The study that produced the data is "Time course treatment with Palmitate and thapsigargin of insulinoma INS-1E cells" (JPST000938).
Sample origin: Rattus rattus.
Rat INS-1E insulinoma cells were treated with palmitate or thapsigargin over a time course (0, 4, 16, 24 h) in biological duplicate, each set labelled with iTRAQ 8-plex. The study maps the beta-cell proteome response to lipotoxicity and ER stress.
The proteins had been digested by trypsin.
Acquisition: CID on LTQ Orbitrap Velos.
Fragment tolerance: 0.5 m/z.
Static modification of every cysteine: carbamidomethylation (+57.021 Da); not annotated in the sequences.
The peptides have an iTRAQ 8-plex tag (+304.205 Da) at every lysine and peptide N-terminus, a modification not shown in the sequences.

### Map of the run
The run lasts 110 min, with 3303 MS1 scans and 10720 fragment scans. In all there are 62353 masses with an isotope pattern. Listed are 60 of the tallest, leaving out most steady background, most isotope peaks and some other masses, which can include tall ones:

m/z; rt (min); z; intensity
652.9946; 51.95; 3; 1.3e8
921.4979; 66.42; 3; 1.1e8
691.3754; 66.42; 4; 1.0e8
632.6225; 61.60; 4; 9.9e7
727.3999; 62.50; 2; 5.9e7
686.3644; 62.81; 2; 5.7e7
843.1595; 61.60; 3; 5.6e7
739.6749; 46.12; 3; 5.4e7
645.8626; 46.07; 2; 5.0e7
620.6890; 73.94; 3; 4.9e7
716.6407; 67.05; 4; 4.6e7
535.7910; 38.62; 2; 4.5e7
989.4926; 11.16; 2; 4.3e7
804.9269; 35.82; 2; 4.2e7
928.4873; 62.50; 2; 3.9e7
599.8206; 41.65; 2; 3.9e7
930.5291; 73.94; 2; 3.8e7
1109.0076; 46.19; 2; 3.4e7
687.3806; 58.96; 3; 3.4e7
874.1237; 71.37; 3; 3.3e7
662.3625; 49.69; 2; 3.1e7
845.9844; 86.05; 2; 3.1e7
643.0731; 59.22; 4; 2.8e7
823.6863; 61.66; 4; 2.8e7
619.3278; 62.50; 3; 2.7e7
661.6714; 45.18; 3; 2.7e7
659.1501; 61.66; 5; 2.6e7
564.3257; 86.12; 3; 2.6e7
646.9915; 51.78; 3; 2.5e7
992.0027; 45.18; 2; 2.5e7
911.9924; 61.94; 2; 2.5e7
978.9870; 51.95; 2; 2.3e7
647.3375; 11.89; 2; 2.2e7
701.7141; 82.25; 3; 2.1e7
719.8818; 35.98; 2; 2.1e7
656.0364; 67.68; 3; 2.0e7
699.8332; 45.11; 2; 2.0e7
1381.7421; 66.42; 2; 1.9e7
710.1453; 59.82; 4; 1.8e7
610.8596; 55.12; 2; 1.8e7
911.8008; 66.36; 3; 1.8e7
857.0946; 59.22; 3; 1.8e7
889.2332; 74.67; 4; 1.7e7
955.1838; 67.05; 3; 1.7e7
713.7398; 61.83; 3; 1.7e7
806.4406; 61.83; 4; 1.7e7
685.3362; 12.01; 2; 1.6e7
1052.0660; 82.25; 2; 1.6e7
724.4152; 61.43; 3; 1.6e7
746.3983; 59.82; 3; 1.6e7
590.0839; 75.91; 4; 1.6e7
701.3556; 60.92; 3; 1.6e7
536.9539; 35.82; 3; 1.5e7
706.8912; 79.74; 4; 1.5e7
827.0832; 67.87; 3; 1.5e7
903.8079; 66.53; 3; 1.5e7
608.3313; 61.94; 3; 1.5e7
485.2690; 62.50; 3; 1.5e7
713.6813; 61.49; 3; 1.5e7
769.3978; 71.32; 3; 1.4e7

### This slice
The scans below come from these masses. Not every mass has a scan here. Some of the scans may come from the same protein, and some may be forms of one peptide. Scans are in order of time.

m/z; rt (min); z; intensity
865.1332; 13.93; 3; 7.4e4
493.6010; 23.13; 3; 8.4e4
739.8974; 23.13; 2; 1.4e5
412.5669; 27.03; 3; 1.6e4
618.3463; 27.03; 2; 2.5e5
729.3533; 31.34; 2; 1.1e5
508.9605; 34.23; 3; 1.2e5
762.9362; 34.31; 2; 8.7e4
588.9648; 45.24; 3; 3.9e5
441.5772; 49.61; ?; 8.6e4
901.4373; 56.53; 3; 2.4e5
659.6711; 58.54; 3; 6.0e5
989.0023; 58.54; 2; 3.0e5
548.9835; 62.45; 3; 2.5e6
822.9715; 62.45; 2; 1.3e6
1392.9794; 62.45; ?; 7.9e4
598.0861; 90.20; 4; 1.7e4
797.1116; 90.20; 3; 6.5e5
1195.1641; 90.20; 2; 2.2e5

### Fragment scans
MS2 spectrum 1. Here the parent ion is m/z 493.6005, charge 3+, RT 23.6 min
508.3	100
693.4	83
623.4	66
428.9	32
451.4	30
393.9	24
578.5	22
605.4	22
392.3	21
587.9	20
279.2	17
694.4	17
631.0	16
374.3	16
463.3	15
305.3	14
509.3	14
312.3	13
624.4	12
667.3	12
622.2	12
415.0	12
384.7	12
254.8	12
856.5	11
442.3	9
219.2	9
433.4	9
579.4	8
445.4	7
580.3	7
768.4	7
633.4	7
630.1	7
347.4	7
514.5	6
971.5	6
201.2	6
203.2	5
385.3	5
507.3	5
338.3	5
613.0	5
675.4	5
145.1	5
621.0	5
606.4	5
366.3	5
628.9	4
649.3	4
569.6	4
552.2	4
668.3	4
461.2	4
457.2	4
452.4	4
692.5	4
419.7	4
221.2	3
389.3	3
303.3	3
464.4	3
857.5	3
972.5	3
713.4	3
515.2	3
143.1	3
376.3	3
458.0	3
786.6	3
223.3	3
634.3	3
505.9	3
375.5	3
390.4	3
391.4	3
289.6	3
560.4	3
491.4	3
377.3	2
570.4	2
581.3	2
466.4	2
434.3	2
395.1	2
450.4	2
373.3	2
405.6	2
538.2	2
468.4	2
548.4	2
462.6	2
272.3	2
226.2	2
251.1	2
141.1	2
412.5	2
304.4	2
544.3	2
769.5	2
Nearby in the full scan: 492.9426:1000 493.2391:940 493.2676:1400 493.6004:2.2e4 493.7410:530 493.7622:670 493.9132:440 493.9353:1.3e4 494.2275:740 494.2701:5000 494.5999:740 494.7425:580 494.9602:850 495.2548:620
Assignments:
| m/z | ion |
|---|---|
| 451.4 | y1 +K |
| 508.3 | y2 +G |
| 254.8 | y2++ |
| 623.4 | y3 +D |
| 312.3 | y3++ |
| 393.9 | y4++ +Y |
| 392.3 | b1 +S |
| 578.5 | b3 +VS |
| 693.4 | b4 +D |
| 856.5 | b5 +Y |
| 428.9 | b5++ |
| 971.5 | b6 +D |
| 433.4 | y1-H2O |
| 605.4 | y3-H2O |
| 442.3 | y5-H2O++ |
| 560.4 | b3-H2O |
| 463.3 | a2 |
| 452.4 | y1 13C |
| 509.3 | y2 13C |
| 579.4 | b3 13C |
| 624.4 | y3 13C |
| 694.4 | b4 13C |
| 857.5 | b5 13C |
| 972.5 | b6 13C |
Proposed peptide: SVSDYDGK
Probability: 0.99
Competing matches: none

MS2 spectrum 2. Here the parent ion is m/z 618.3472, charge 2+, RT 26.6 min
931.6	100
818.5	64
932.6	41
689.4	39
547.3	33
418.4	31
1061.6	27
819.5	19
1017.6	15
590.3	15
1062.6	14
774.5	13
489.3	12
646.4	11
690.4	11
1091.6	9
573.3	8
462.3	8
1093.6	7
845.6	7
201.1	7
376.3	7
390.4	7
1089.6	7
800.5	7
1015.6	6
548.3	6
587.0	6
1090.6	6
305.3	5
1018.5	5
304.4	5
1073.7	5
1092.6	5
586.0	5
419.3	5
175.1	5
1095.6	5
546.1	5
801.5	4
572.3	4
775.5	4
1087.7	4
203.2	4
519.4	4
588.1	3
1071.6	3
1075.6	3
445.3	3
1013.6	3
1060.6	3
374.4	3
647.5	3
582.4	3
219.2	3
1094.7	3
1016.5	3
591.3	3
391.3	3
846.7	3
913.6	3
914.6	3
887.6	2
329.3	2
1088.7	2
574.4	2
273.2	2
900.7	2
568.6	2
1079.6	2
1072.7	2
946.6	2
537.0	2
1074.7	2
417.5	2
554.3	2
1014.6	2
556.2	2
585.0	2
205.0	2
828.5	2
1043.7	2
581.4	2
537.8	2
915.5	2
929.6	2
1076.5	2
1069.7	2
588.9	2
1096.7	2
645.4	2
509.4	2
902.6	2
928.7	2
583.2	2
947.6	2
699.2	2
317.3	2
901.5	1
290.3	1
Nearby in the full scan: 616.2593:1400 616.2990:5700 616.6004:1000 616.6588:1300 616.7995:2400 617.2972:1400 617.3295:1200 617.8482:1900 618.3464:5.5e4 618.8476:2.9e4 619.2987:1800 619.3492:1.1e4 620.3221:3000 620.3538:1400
Assignments:
| m/z | ion |
|---|---|
| 175.1 | y1 +R |
| 462.3 | y4 +ATD |
| 590.3 | y5 +Q |
| 689.4 | y6 +V |
| 818.5 | y7 +E |
| 418.4 | b1 +L |
| 547.3 | b2 +E |
| 646.4 | b3 +V |
| 774.5 | b4 +Q |
| 845.6 | b5 +A |
| 946.6 | b6 +T |
| 1061.6 | b7 +D |
| 273.2 | y2-NH3 |
| 445.3 | y4-NH3 |
| 572.3 | y5-H2O |
| 573.3 | y5-NH3 |
| 800.5 | y7-H2O |
| 390.4 | a1 |
| 519.4 | a2 |
| 419.3 | b1 13C |
| 548.3 | b2 13C |
| 574.4 | y5-NH3 13C |
| 591.3 | y5 13C |
| 647.5 | b3 13C |
| 690.4 | y6 13C |
| 775.5 | b4 13C |
| 819.5 | y7 13C |
| 846.7 | b5 13C |
| 947.6 | b6 13C |
| 1062.6 | b7 13C |
Proposed peptide: LEVQATDR
Probability: 0.99
Competing matches: none

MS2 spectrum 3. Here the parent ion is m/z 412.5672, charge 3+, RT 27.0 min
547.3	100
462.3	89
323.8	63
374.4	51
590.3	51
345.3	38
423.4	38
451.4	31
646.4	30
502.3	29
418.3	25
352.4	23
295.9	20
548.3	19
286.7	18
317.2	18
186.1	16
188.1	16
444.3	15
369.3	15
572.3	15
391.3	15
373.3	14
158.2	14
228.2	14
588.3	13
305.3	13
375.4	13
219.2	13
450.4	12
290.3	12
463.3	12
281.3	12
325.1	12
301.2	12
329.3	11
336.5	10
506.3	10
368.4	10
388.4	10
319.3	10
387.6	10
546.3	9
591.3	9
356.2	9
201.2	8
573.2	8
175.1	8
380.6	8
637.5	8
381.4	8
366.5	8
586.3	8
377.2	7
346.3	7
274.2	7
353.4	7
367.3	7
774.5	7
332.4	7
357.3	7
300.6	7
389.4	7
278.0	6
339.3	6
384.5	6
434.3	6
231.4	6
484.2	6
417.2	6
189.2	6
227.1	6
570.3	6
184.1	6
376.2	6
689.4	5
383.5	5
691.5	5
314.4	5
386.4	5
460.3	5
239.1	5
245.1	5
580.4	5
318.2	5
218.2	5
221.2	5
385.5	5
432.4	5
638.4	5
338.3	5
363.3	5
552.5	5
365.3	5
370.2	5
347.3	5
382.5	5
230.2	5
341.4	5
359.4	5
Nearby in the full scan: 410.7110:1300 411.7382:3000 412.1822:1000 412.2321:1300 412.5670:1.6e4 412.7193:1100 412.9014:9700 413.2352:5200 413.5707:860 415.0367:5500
Same neutral mass as scan 2, at another charge and at about the same time. Recurring here: that scan's b1, b2, b3, b4, y1, y4, y5 and y6.
Assignments:
| m/z | ion |
|---|---|
| 175.1 | y1 +R |
| 391.3 | y3 +TD |
| 462.3 | y4 +A |
| 590.3 | y5 +Q |
| 295.9 | y5++ |
| 689.4 | y6 +V |
| 345.3 | y6++ |
| 418.3 | b1 +L |
| 547.3 | b2 +E |
| 646.4 | b3 +V |
| 323.8 | b3++ |
| 774.5 | b4 +Q |
| 423.4 | b5++ +A |
| 463.3 | y4 13C |
| 548.3 | b2 13C |
| 591.3 | y5 13C |
Proposed peptide: LEVQATDR
Probability: 0.65
Competing matches: ELVQASER [0.30]

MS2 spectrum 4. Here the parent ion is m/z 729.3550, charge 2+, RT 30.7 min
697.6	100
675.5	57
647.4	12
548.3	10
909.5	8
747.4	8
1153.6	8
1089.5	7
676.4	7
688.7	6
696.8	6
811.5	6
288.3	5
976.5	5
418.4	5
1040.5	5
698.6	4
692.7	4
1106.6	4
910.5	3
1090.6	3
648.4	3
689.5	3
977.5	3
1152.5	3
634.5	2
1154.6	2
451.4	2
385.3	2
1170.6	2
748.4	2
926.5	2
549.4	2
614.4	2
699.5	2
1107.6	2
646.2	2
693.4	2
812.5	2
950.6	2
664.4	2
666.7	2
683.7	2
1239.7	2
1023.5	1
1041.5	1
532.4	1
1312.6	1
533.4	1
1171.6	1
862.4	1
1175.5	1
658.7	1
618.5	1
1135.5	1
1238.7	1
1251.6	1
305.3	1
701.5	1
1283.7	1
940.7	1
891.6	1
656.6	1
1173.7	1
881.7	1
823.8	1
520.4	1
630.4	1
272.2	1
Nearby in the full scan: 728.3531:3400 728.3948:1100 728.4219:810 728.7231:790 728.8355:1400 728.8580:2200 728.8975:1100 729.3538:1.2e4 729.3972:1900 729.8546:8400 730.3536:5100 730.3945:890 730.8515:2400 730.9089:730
Assignments:
| m/z | ion |
|---|---|
| 288.3 | y2 +LR |
| 811.5 | y6 |
| 1040.5 | y8 +ND |
| 418.4 | b1 +L |
| 647.4 | b3 +ND |
| 1170.6 | b7 |
| 909.5 | y7-NH3 |
| 1152.5 | b7-H2O |
| 1153.6 | b7-NH3 |
| 648.4 | b3 13C |
| 812.5 | y6 13C |
| 910.5 | y7-NH3 13C |
| 1154.6 | b7-NH3 13C |
| 1171.6 | b7 13C |
Proposed peptide: LNDM[+15.9949]SCELR
Probability: 0.90
Competing matches: none

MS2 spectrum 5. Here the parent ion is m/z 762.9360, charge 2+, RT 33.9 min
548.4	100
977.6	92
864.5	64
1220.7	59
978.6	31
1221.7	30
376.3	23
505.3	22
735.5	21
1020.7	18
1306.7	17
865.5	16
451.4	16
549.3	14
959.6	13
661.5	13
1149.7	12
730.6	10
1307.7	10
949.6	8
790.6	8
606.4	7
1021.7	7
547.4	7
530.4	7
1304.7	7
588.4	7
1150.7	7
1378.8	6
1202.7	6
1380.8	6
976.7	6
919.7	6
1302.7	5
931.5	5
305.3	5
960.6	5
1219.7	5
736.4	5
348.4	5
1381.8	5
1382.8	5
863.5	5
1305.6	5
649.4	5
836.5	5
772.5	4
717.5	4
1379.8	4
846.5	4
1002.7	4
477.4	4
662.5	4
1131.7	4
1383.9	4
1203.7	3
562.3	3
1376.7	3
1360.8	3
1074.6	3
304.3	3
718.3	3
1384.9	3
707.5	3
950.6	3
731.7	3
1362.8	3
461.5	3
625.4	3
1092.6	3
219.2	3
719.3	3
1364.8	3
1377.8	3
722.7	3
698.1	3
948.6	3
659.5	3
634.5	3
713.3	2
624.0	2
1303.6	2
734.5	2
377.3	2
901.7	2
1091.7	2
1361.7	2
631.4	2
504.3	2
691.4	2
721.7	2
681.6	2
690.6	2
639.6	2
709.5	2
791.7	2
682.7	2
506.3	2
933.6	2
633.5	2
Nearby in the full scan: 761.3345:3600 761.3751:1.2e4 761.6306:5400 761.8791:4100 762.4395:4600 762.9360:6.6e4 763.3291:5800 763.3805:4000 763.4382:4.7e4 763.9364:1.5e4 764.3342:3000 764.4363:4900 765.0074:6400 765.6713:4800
Assignments:
| m/z | ion |
|---|---|
| 451.4 | y1 +K |
| 548.4 | y2 +P |
| 661.5 | y3 +I |
| 790.6 | y4 +E |
| 919.7 | y5 +E |
| 1020.7 | y6 +T |
| 1149.7 | y7 +E |
| 376.3 | b1 +A |
| 505.3 | b2 +E |
| 606.4 | b3 +T |
| 735.5 | b4 +E |
| 864.5 | b5 +E |
| 977.6 | b6 +I |
| 1074.6 | b7 +P |
| 772.5 | y4-H2O |
| 1002.7 | y6-H2O |
| 1131.7 | y7-H2O |
| 588.4 | b3-H2O |
| 717.5 | b4-H2O |
| 846.5 | b5-H2O |
| 959.6 | b6-H2O |
| 348.4 | a1 |
| 477.4 | a2 |
| 707.5 | a4 |
| 836.5 | a5 |
| 949.6 | a6 |
| 377.3 | b1 13C |
| 506.3 | b2 13C |
| 549.3 | y2 13C |
| 662.5 | y3 13C |
| 736.4 | b4 13C |
| 791.7 | y4 13C |
| 865.5 | b5 13C |
| 960.6 | b6-H2O 13C |
| 978.6 | b6 13C |
| 1021.7 | y6 13C |
| 1150.7 | y7 13C |
Proposed peptide: AETEEIPK
Probability: 0.99
Competing matches: none

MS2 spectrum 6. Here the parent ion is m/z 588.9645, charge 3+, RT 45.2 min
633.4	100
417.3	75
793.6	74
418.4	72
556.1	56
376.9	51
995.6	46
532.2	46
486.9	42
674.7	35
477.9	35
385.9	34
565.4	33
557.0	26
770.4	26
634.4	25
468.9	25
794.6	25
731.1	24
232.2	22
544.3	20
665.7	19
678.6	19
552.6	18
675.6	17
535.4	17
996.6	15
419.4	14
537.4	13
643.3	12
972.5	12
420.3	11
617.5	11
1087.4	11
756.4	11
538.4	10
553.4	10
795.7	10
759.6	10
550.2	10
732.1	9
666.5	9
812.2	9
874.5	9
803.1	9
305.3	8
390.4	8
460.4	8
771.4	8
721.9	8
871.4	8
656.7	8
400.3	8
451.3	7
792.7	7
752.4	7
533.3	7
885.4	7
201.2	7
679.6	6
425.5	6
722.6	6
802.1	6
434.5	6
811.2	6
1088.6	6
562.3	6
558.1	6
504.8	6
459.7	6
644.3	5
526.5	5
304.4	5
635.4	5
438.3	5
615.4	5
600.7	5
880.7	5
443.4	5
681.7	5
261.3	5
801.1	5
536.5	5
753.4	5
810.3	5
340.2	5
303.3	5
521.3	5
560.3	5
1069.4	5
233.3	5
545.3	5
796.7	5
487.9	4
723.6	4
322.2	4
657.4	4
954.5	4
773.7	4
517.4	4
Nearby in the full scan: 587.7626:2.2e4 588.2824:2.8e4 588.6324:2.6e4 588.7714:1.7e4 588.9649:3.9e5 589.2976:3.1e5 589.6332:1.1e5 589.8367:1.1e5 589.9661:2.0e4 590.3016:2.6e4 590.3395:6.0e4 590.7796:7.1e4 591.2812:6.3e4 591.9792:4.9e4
Assignments:
| m/z | ion |
|---|---|
| 303.3 | y2 +QR |
| 417.3 | y3 +N |
| 532.2 | y4 +D |
| 633.4 | y5 +T |
| 770.4 | y6 +H |
| 385.9 | y6++ |
| 885.4 | y7 +D |
| 443.4 | y7++ |
| 972.5 | y8 +S |
| 486.9 | y8++ |
| 1087.4 | y9 +D |
| 544.3 | y9++ |
| 565.4 | b2 +IF |
| 678.6 | b3 +I |
| 793.6 | b4 +D |
| 880.7 | b5 +S |
| 995.6 | b6 +D |
| 617.5 | b8++ +HT |
| 400.3 | y3-NH3 |
| 615.4 | y5-H2O |
| 376.9 | y6-H2O++ |
| 954.5 | y8-H2O |
| 477.9 | y8-H2O++ |
| 535.4 | y9-H2O++ |
| 390.4 | a1 |
| 537.4 | a2 |
| 674.7 | y11++ or b9++ |
| 533.3 | y4 13C |
| 634.4 | y5 13C |
| 679.6 | b3 13C |
| 771.4 | y6 13C |
| 794.6 | b4 13C |
| 996.6 | b6 13C |
| 1088.6 | y9 13C |
Proposed peptide: IFIDSDHTDNQR
Probability: 0.99
Competing matches: none

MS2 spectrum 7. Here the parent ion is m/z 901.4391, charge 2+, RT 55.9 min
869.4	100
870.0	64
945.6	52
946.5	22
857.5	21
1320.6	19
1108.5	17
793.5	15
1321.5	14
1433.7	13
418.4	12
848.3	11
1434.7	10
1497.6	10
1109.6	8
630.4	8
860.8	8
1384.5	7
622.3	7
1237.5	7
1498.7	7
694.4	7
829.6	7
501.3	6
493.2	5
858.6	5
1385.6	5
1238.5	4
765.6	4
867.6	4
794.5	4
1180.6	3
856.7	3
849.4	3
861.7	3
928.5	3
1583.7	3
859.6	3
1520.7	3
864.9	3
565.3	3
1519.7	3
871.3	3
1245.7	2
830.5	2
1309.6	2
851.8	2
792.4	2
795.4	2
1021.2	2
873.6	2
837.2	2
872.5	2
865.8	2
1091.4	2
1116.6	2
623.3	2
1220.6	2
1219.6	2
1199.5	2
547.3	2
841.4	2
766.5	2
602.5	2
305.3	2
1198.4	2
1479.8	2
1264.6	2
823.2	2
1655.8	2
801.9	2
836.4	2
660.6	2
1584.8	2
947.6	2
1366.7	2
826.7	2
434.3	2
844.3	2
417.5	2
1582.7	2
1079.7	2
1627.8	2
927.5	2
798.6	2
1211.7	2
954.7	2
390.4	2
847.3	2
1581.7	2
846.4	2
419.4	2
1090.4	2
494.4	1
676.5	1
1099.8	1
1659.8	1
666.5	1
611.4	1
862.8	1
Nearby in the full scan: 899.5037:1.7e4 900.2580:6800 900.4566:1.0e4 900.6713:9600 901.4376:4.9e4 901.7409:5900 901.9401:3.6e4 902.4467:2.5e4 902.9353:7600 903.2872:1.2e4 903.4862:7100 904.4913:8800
Assignments:
| m/z | ion |
|---|---|
| 493.2 | y4 |
| 622.3 | y5 +E |
| 848.3 | y7 +PE |
| 945.6 | y8 +P |
| 1108.5 | y9 +Y |
| 1237.5 | y10 +E |
| 1384.5 | y11 +M[+15.9949] |
| 418.4 | b1 +L |
| 565.3 | b2 +M[+15.9949] |
| 694.4 | b3 +E |
| 857.5 | b4 +Y |
| 1180.6 | b7 +PPE |
| 1309.6 | b8 +E |
| 928.5 | y8-NH3 |
| 1220.6 | y10-NH3 |
| 829.6 | a4 |
| 419.4 | b1 13C |
| 494.4 | y4 13C |
| 623.3 | y5 13C |
| 849.4 | y7 13C |
| 858.6 | b4 13C |
| 946.5 | y8 13C |
| 1109.6 | y9 13C |
| 1238.5 | y10 13C |
| 1385.6 | y11 13C |
Proposed peptide: LM[+15.9949]EYPPEENGFR
Probability: 0.99
Competing matches: none

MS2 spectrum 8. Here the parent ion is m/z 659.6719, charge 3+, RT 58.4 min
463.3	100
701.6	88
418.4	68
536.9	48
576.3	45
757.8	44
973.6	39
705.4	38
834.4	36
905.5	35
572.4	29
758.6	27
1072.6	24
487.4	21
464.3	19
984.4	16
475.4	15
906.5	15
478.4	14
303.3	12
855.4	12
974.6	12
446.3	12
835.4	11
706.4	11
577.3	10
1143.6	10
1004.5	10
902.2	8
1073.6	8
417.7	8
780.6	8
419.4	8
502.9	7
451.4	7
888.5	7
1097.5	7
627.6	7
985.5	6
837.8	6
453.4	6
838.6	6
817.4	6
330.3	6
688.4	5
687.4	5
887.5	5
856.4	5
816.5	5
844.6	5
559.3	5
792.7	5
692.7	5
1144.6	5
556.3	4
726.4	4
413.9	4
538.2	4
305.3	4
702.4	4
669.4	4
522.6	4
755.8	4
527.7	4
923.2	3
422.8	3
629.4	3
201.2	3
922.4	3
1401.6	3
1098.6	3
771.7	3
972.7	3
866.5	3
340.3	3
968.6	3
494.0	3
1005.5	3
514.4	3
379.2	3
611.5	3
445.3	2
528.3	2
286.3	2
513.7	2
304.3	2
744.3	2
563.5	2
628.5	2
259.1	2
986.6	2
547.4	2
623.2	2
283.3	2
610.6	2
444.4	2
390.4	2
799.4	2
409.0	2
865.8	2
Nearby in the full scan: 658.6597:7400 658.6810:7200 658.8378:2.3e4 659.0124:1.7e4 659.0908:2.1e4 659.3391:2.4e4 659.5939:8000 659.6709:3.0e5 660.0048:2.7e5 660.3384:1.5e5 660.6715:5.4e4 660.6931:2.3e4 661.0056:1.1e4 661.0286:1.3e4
Assignments:
| m/z | ion |
|---|---|
| 303.3 | y2 +QR |
| 463.3 | y3 +C |
| 576.3 | y4 +L |
| 705.4 | y5 +E |
| 834.4 | y6 +E |
| 905.5 | y7 +A |
| 453.4 | y7++ |
| 1004.5 | y8 +V |
| 502.9 | y8++ |
| 418.4 | b1 +L |
| 475.4 | b2 +G |
| 629.4 | b4 +PG |
| 844.6 | b6 +QS |
| 973.6 | b7 +E |
| 487.4 | b7++ |
| 1072.6 | b8 +V |
| 536.9 | b8++ |
| 1143.6 | b9 +A |
| 701.6 | b11++ +EE |
| 757.8 | b12++ +L |
| 902.2 | b14++ +CQ |
| 446.3 | y3-NH3 |
| 688.4 | y5-NH3 |
| 817.4 | y6-NH3 |
| 887.5 | y7-H2O |
| 478.4 | b7-H2O++ |
| 390.4 | a1 |
| 572.4 | b3 or b9++ |
| 419.4 | b1 13C |
| 464.3 | y3 13C |
| 577.3 | y4 13C |
| 706.4 | y5 13C |
| 835.4 | y6 13C |
| 906.5 | y7 13C |
| 974.6 | b7 13C |
| 1005.5 | y8 13C |
| 1073.6 | b8 13C |
| 1144.6 | b9 13C |
Proposed peptide: LGPGQSEVAEELCQR
Probability: 0.99
Competing matches: none

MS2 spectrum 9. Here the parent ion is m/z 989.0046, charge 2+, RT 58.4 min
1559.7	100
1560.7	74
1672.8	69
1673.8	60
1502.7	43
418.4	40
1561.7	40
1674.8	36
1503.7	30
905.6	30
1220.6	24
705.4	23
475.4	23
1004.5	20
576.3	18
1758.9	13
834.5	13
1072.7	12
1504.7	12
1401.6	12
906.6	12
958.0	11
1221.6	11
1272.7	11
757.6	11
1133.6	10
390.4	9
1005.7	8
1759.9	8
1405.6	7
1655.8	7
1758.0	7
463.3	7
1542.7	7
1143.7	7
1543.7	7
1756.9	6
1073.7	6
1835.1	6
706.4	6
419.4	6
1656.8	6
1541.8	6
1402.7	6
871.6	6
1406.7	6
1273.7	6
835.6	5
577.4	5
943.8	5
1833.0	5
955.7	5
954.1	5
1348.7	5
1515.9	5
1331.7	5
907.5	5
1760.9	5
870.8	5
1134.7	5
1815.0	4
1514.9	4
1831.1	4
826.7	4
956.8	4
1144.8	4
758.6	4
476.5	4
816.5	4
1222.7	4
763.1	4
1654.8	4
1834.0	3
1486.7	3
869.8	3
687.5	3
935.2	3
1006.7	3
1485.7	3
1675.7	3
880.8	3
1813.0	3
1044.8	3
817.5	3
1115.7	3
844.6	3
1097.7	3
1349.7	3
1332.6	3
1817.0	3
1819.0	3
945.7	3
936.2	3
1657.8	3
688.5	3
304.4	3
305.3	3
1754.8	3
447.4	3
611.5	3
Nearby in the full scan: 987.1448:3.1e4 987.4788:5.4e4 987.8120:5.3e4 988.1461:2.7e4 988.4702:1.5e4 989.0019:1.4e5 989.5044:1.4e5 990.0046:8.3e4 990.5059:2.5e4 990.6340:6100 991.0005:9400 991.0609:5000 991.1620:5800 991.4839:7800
The same neutral mass as scan 8, at another charge and at about the same time. Shared peaks include scan 8's b8, b9, y3, y4, y5, y6, y7 and y8.
Assignments:
| m/z | ion |
|---|---|
| 463.3 | y3 +CQR |
| 576.3 | y4 +L |
| 705.4 | y5 +E |
| 834.5 | y6 +E |
| 905.6 | y7 +A |
| 1004.5 | y8 +V |
| 1133.6 | y9 +E |
| 1220.6 | y10 +S |
| 1348.7 | y11 +Q |
| 1405.6 | y12 +G |
| 1502.7 | y13 +P |
| 1559.7 | y14 +G |
| 418.4 | b1 +L |
| 475.4 | b2 +G |
| 757.6 | b5 +PGQ |
| 844.6 | b6 +S |
| 1072.7 | b8 +EV |
| 1143.7 | b9 +A |
| 1272.7 | b10 +E |
| 1514.9 | b12 +EL |
| 1331.7 | y11-NH3 |
| 1485.7 | y13-NH3 |
| 1541.8 | y14-H2O |
| 1542.7 | y14-NH3 |
| 611.5 | b4-H2O |
| 826.7 | b6-H2O |
| 390.4 | a1 |
| 447.4 | a2 |
| 816.5 | a6 |
| 419.4 | b1 13C |
| 476.5 | b2 13C |
| 577.4 | y4 13C |
| 706.4 | y5 13C |
| 758.6 | b5 13C |
| 835.6 | y6 13C |
| 906.6 | y7 13C |
| 1005.7 | y8 13C |
| 1073.7 | b8 13C |
| 1134.7 | y9 13C |
| 1144.8 | b9 13C |
| 1221.6 | y10 13C |
| 1273.7 | b10 13C |
| 1332.6 | y11-NH3 13C |
| 1349.7 | y11 13C |
| 1406.7 | y12 13C |
| 1503.7 | y13 13C |
| 1515.9 | b12 13C |
| 1543.7 | y14-NH3 13C |
| 1560.7 | y14 13C |
Proposed peptide: LGPGQSEVAEELCQR
Probability: 0.99
Competing matches: none

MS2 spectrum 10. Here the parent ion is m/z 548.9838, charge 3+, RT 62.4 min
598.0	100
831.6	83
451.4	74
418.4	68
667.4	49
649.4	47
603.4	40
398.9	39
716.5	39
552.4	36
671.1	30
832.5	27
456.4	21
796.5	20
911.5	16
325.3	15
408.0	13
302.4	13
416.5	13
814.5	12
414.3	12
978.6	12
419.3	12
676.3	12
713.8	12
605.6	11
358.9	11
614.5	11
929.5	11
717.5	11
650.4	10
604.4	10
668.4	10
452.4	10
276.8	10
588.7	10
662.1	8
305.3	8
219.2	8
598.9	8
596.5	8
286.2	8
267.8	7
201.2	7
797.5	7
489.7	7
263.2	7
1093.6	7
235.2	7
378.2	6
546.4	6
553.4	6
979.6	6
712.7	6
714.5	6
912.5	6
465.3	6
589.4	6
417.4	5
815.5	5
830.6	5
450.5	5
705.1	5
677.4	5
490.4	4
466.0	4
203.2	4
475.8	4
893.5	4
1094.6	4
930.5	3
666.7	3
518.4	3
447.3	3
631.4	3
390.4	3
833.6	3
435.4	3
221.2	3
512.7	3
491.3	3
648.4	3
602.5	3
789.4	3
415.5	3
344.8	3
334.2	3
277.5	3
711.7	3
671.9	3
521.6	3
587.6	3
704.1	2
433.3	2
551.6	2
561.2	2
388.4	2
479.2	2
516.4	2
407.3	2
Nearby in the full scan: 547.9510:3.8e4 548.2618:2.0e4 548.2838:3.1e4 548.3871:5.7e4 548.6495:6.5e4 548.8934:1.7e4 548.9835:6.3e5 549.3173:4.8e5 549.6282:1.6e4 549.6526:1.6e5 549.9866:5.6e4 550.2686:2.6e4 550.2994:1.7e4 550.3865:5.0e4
Assignments:
| m/z | ion |
|---|---|
| 451.4 | y1 +K |
| 552.4 | y2 +T |
| 276.8 | y2++ |
| 667.4 | y3 +D |
| 814.5 | y4 +F |
| 408.0 | y4++ |
| 929.5 | y5 +D |
| 465.3 | y5++ |
| 614.5 | y8++ +QGL |
| 418.4 | b1 +I |
| 546.4 | b2 +Q |
| 603.4 | b3 +G |
| 302.4 | b3++ |
| 716.5 | b4 +L |
| 358.9 | b4++ |
| 831.6 | b5 +D |
| 416.5 | b5++ |
| 978.6 | b6 +F |
| 1093.6 | b7 +D |
| 598.0 | b8++ +T |
| 649.4 | y3-H2O |
| 796.5 | y4-H2O |
| 911.5 | y5-H2O |
| 456.4 | y5-H2O++ |
| 605.6 | y8-H2O++ |
| 390.4 | a1 |
| 518.4 | a2 |
| 419.3 | b1 13C |
| 452.4 | y1 13C |
| 553.4 | y2 13C |
| 604.4 | b3 13C |
| 668.4 | y3 13C |
| 717.5 | b4 13C |
| 815.5 | y4 13C |
| 832.5 | b5 13C |
| 930.5 | y5 13C |
| 979.6 | b6 13C |
| 1094.6 | b7 13C |
Proposed peptide: IQGLDFDTK
Probability: 0.99
Competing matches: none

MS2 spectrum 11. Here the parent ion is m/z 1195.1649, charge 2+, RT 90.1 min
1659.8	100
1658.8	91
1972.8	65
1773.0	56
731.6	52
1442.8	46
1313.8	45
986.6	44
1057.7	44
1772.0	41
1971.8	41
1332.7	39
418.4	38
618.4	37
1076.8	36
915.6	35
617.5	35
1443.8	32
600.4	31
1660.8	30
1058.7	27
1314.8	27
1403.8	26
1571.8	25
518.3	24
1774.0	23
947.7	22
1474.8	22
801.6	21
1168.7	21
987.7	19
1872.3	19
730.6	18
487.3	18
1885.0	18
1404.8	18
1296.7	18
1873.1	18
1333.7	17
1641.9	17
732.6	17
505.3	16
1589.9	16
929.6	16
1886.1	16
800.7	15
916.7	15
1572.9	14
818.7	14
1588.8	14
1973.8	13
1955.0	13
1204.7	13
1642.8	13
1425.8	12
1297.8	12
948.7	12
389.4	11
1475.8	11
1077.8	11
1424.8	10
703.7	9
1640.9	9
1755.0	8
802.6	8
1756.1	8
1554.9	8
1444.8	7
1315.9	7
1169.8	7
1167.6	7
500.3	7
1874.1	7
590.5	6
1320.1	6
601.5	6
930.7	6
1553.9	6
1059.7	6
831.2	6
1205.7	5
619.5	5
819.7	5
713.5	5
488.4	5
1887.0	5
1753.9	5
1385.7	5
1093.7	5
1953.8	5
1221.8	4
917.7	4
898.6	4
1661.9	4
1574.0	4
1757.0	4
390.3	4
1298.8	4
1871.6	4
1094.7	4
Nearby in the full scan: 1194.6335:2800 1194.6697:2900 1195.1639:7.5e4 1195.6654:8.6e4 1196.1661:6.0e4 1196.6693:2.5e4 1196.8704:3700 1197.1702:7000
Assignments:
| m/z | ion |
|---|---|
| 389.4 | y3 +TIR |
| 518.3 | y4 +E |
| 617.5 | y5 +V |
| 730.6 | y6 +L |
| 801.6 | y7 +A |
| 915.6 | y8 +N |
| 986.6 | y9 +A |
| 1057.7 | y10 +A |
| 1313.8 | y12 +QQ |
| 1442.8 | y13 +E |
| 1571.8 | y14 +E |
| 1658.8 | y15 +S |
| 1772.0 | y16 +L |
| 1885.0 | y17 +L |
| 418.4 | b1 +L |
| 505.3 | b2 +S |
| 618.4 | b3 +L |
| 731.6 | b4 +L |
| 818.7 | b5 +S |
| 947.7 | b6 +E |
| 1076.8 | b7 +E |
| 1204.7 | b8 +Q |
| 1332.7 | b9 +Q |
| 1403.8 | b10 +A |
| 1474.8 | b11 +A |
| 1588.8 | b12 +N |
| 1773.0 | b14 +AL |
| 500.3 | y4-H2O |
| 898.6 | y8-NH3 |
| 1167.6 | y11-H2O |
| 1168.7 | y11-NH3 |
| 1296.7 | y12-NH3 |
| 1424.8 | y13-H2O |
| 1425.8 | y13-NH3 |
| 1553.9 | y14-H2O |
| 1554.9 | y14-NH3 |
| 1640.9 | y15-H2O |
| 1753.9 | y16-H2O |
| 1955.0 | y18-NH3 |
| 487.3 | b2-H2O |
| 600.4 | b3-H2O |
| 800.7 | b5-H2O |
| 929.6 | b6-H2O |
| 1385.7 | b10-H2O |
| 590.5 | a3 |
| 1641.9 | b13-H2O or y15-NH3 |
| 1755.0 | b14-H2O or y16-NH3 |
| 488.4 | b2-H2O 13C |
| 619.5 | b3 13C |
| 732.6 | b4 13C |
| 802.6 | y7 13C |
| 819.7 | b5 13C |
| 916.7 | y8 13C |
| 930.7 | b6-H2O 13C |
| 948.7 | b6 13C |
| 987.7 | y9 13C |
| 1077.8 | b7 13C |
| 1169.8 | y11-NH3 13C |
| 1205.7 | b8 13C |
| 1297.8 | y12-NH3 13C |
| 1333.7 | b9 13C |
| 1404.8 | b10 13C |
| 1443.8 | y13 13C |
| 1475.8 | b11 13C |
| 1572.9 | y14 13C |
| 1589.9 | b12 13C |
| 1659.8 | y15 13C |
| 1774.0 | b14 13C |
| 1886.1 | y17 13C |
Proposed peptide: LSLLSEEQQAANALVETIR
Probability: 0.99
Competing matches: none

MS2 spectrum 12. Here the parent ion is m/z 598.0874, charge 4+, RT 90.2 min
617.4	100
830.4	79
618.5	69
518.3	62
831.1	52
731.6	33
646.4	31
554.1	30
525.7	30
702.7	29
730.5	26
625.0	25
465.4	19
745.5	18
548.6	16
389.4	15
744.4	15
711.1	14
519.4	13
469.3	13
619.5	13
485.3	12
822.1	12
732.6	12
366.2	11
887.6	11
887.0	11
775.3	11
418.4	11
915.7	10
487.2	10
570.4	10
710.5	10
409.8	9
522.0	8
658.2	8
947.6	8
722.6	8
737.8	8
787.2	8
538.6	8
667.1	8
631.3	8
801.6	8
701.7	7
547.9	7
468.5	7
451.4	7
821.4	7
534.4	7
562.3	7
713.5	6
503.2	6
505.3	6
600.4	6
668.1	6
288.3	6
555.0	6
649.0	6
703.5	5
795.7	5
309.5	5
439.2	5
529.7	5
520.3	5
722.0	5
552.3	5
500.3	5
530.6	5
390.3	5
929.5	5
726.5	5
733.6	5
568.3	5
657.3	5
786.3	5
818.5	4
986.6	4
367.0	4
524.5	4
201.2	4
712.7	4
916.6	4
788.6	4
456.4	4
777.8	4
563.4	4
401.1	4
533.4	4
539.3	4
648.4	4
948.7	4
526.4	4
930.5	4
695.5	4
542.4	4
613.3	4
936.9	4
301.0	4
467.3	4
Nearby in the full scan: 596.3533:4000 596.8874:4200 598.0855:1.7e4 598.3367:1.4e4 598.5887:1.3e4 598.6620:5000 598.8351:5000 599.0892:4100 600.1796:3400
Same neutral mass as scan 11, in a different charge state and at about the same time. Shared peaks include scan 11's b4, b6, y3, y4, y5, y6, y7 and y8.
Assignments:
| m/z | ion |
|---|---|
| 288.3 | y2 +IR |
| 389.4 | y3 +T |
| 518.3 | y4 +E |
| 617.4 | y5 +V |
| 730.5 | y6 +L |
| 801.6 | y7 +A |
| 915.7 | y8 +N |
| 722.0 | y13++ |
| 418.4 | b1 +L |
| 505.3 | b2 +S |
| 731.6 | b4 +LL |
| 947.6 | b6 +SE |
| 702.7 | b10++ |
| 500.3 | y4-H2O |
| 519.4 | y4 13C |
| 732.6 | b4 13C |
| 916.6 | y8 13C |
| 948.7 | b6 13C |
Proposed peptide: LSLLSEEQQAANALVETIR
Probability: 0.99
Competing matches: none

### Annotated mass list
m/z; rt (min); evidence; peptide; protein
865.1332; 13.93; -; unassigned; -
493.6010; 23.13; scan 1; SVSDYDGK; P4hb
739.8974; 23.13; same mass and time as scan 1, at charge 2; SVSDYDGK; P4hb
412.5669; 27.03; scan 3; LEVQATDR (uncertain); Top1, if the peptide is right
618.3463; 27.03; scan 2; LEVQATDR; Top1
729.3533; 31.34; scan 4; LNDM[+15.9949]SCELR; Pde4dip
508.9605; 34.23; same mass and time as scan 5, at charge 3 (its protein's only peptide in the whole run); AETEEIPK; Rock1 (rests on one peptide)
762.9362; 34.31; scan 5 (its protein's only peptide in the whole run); AETEEIPK; Rock1 (rests on one peptide)
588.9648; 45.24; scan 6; IFIDSDHTDNQR; P4hb
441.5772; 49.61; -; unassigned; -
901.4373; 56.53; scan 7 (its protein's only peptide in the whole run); LM[+15.9949]EYPPEENGFR; Atg5 (rests on one peptide)
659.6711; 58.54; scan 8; LGPGQSEVAEELCQR; Pde4dip
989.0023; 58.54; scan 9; LGPGQSEVAEELCQR; Pde4dip
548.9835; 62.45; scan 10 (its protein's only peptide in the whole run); IQGLDFDTK; Ccdc88a (rests on one peptide)
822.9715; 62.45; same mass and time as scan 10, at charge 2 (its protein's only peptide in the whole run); IQGLDFDTK; Ccdc88a (rests on one peptide)
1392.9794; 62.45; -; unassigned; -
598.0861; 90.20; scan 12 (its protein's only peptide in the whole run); LSLLSEEQQAANALVETIR; RCG23015, isoform CRA_a (A6KRC4) (rests on one peptide)
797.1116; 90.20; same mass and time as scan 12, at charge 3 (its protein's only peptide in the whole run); LSLLSEEQQAANALVETIR; RCG23015, isoform CRA_a (A6KRC4) (rests on one peptide)
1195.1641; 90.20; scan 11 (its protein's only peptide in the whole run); LSLLSEEQQAANALVETIR; RCG23015, isoform CRA_a (A6KRC4) (rests on one peptide)

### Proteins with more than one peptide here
- Scans 1 and 6: 2 peptides of Protein disulfide-isomerase (P4hb, P04785, Rattus norvegicus). These scans cover residues 266-273 and 291-302 of its 509 residues.
- Scans 4, 8 and 9: 2 peptides of Myomegalin (Pde4dip, Q9WUJ3, Rattus norvegicus). These scans cover residues 262-270 and 605-619 of its 2324 residues.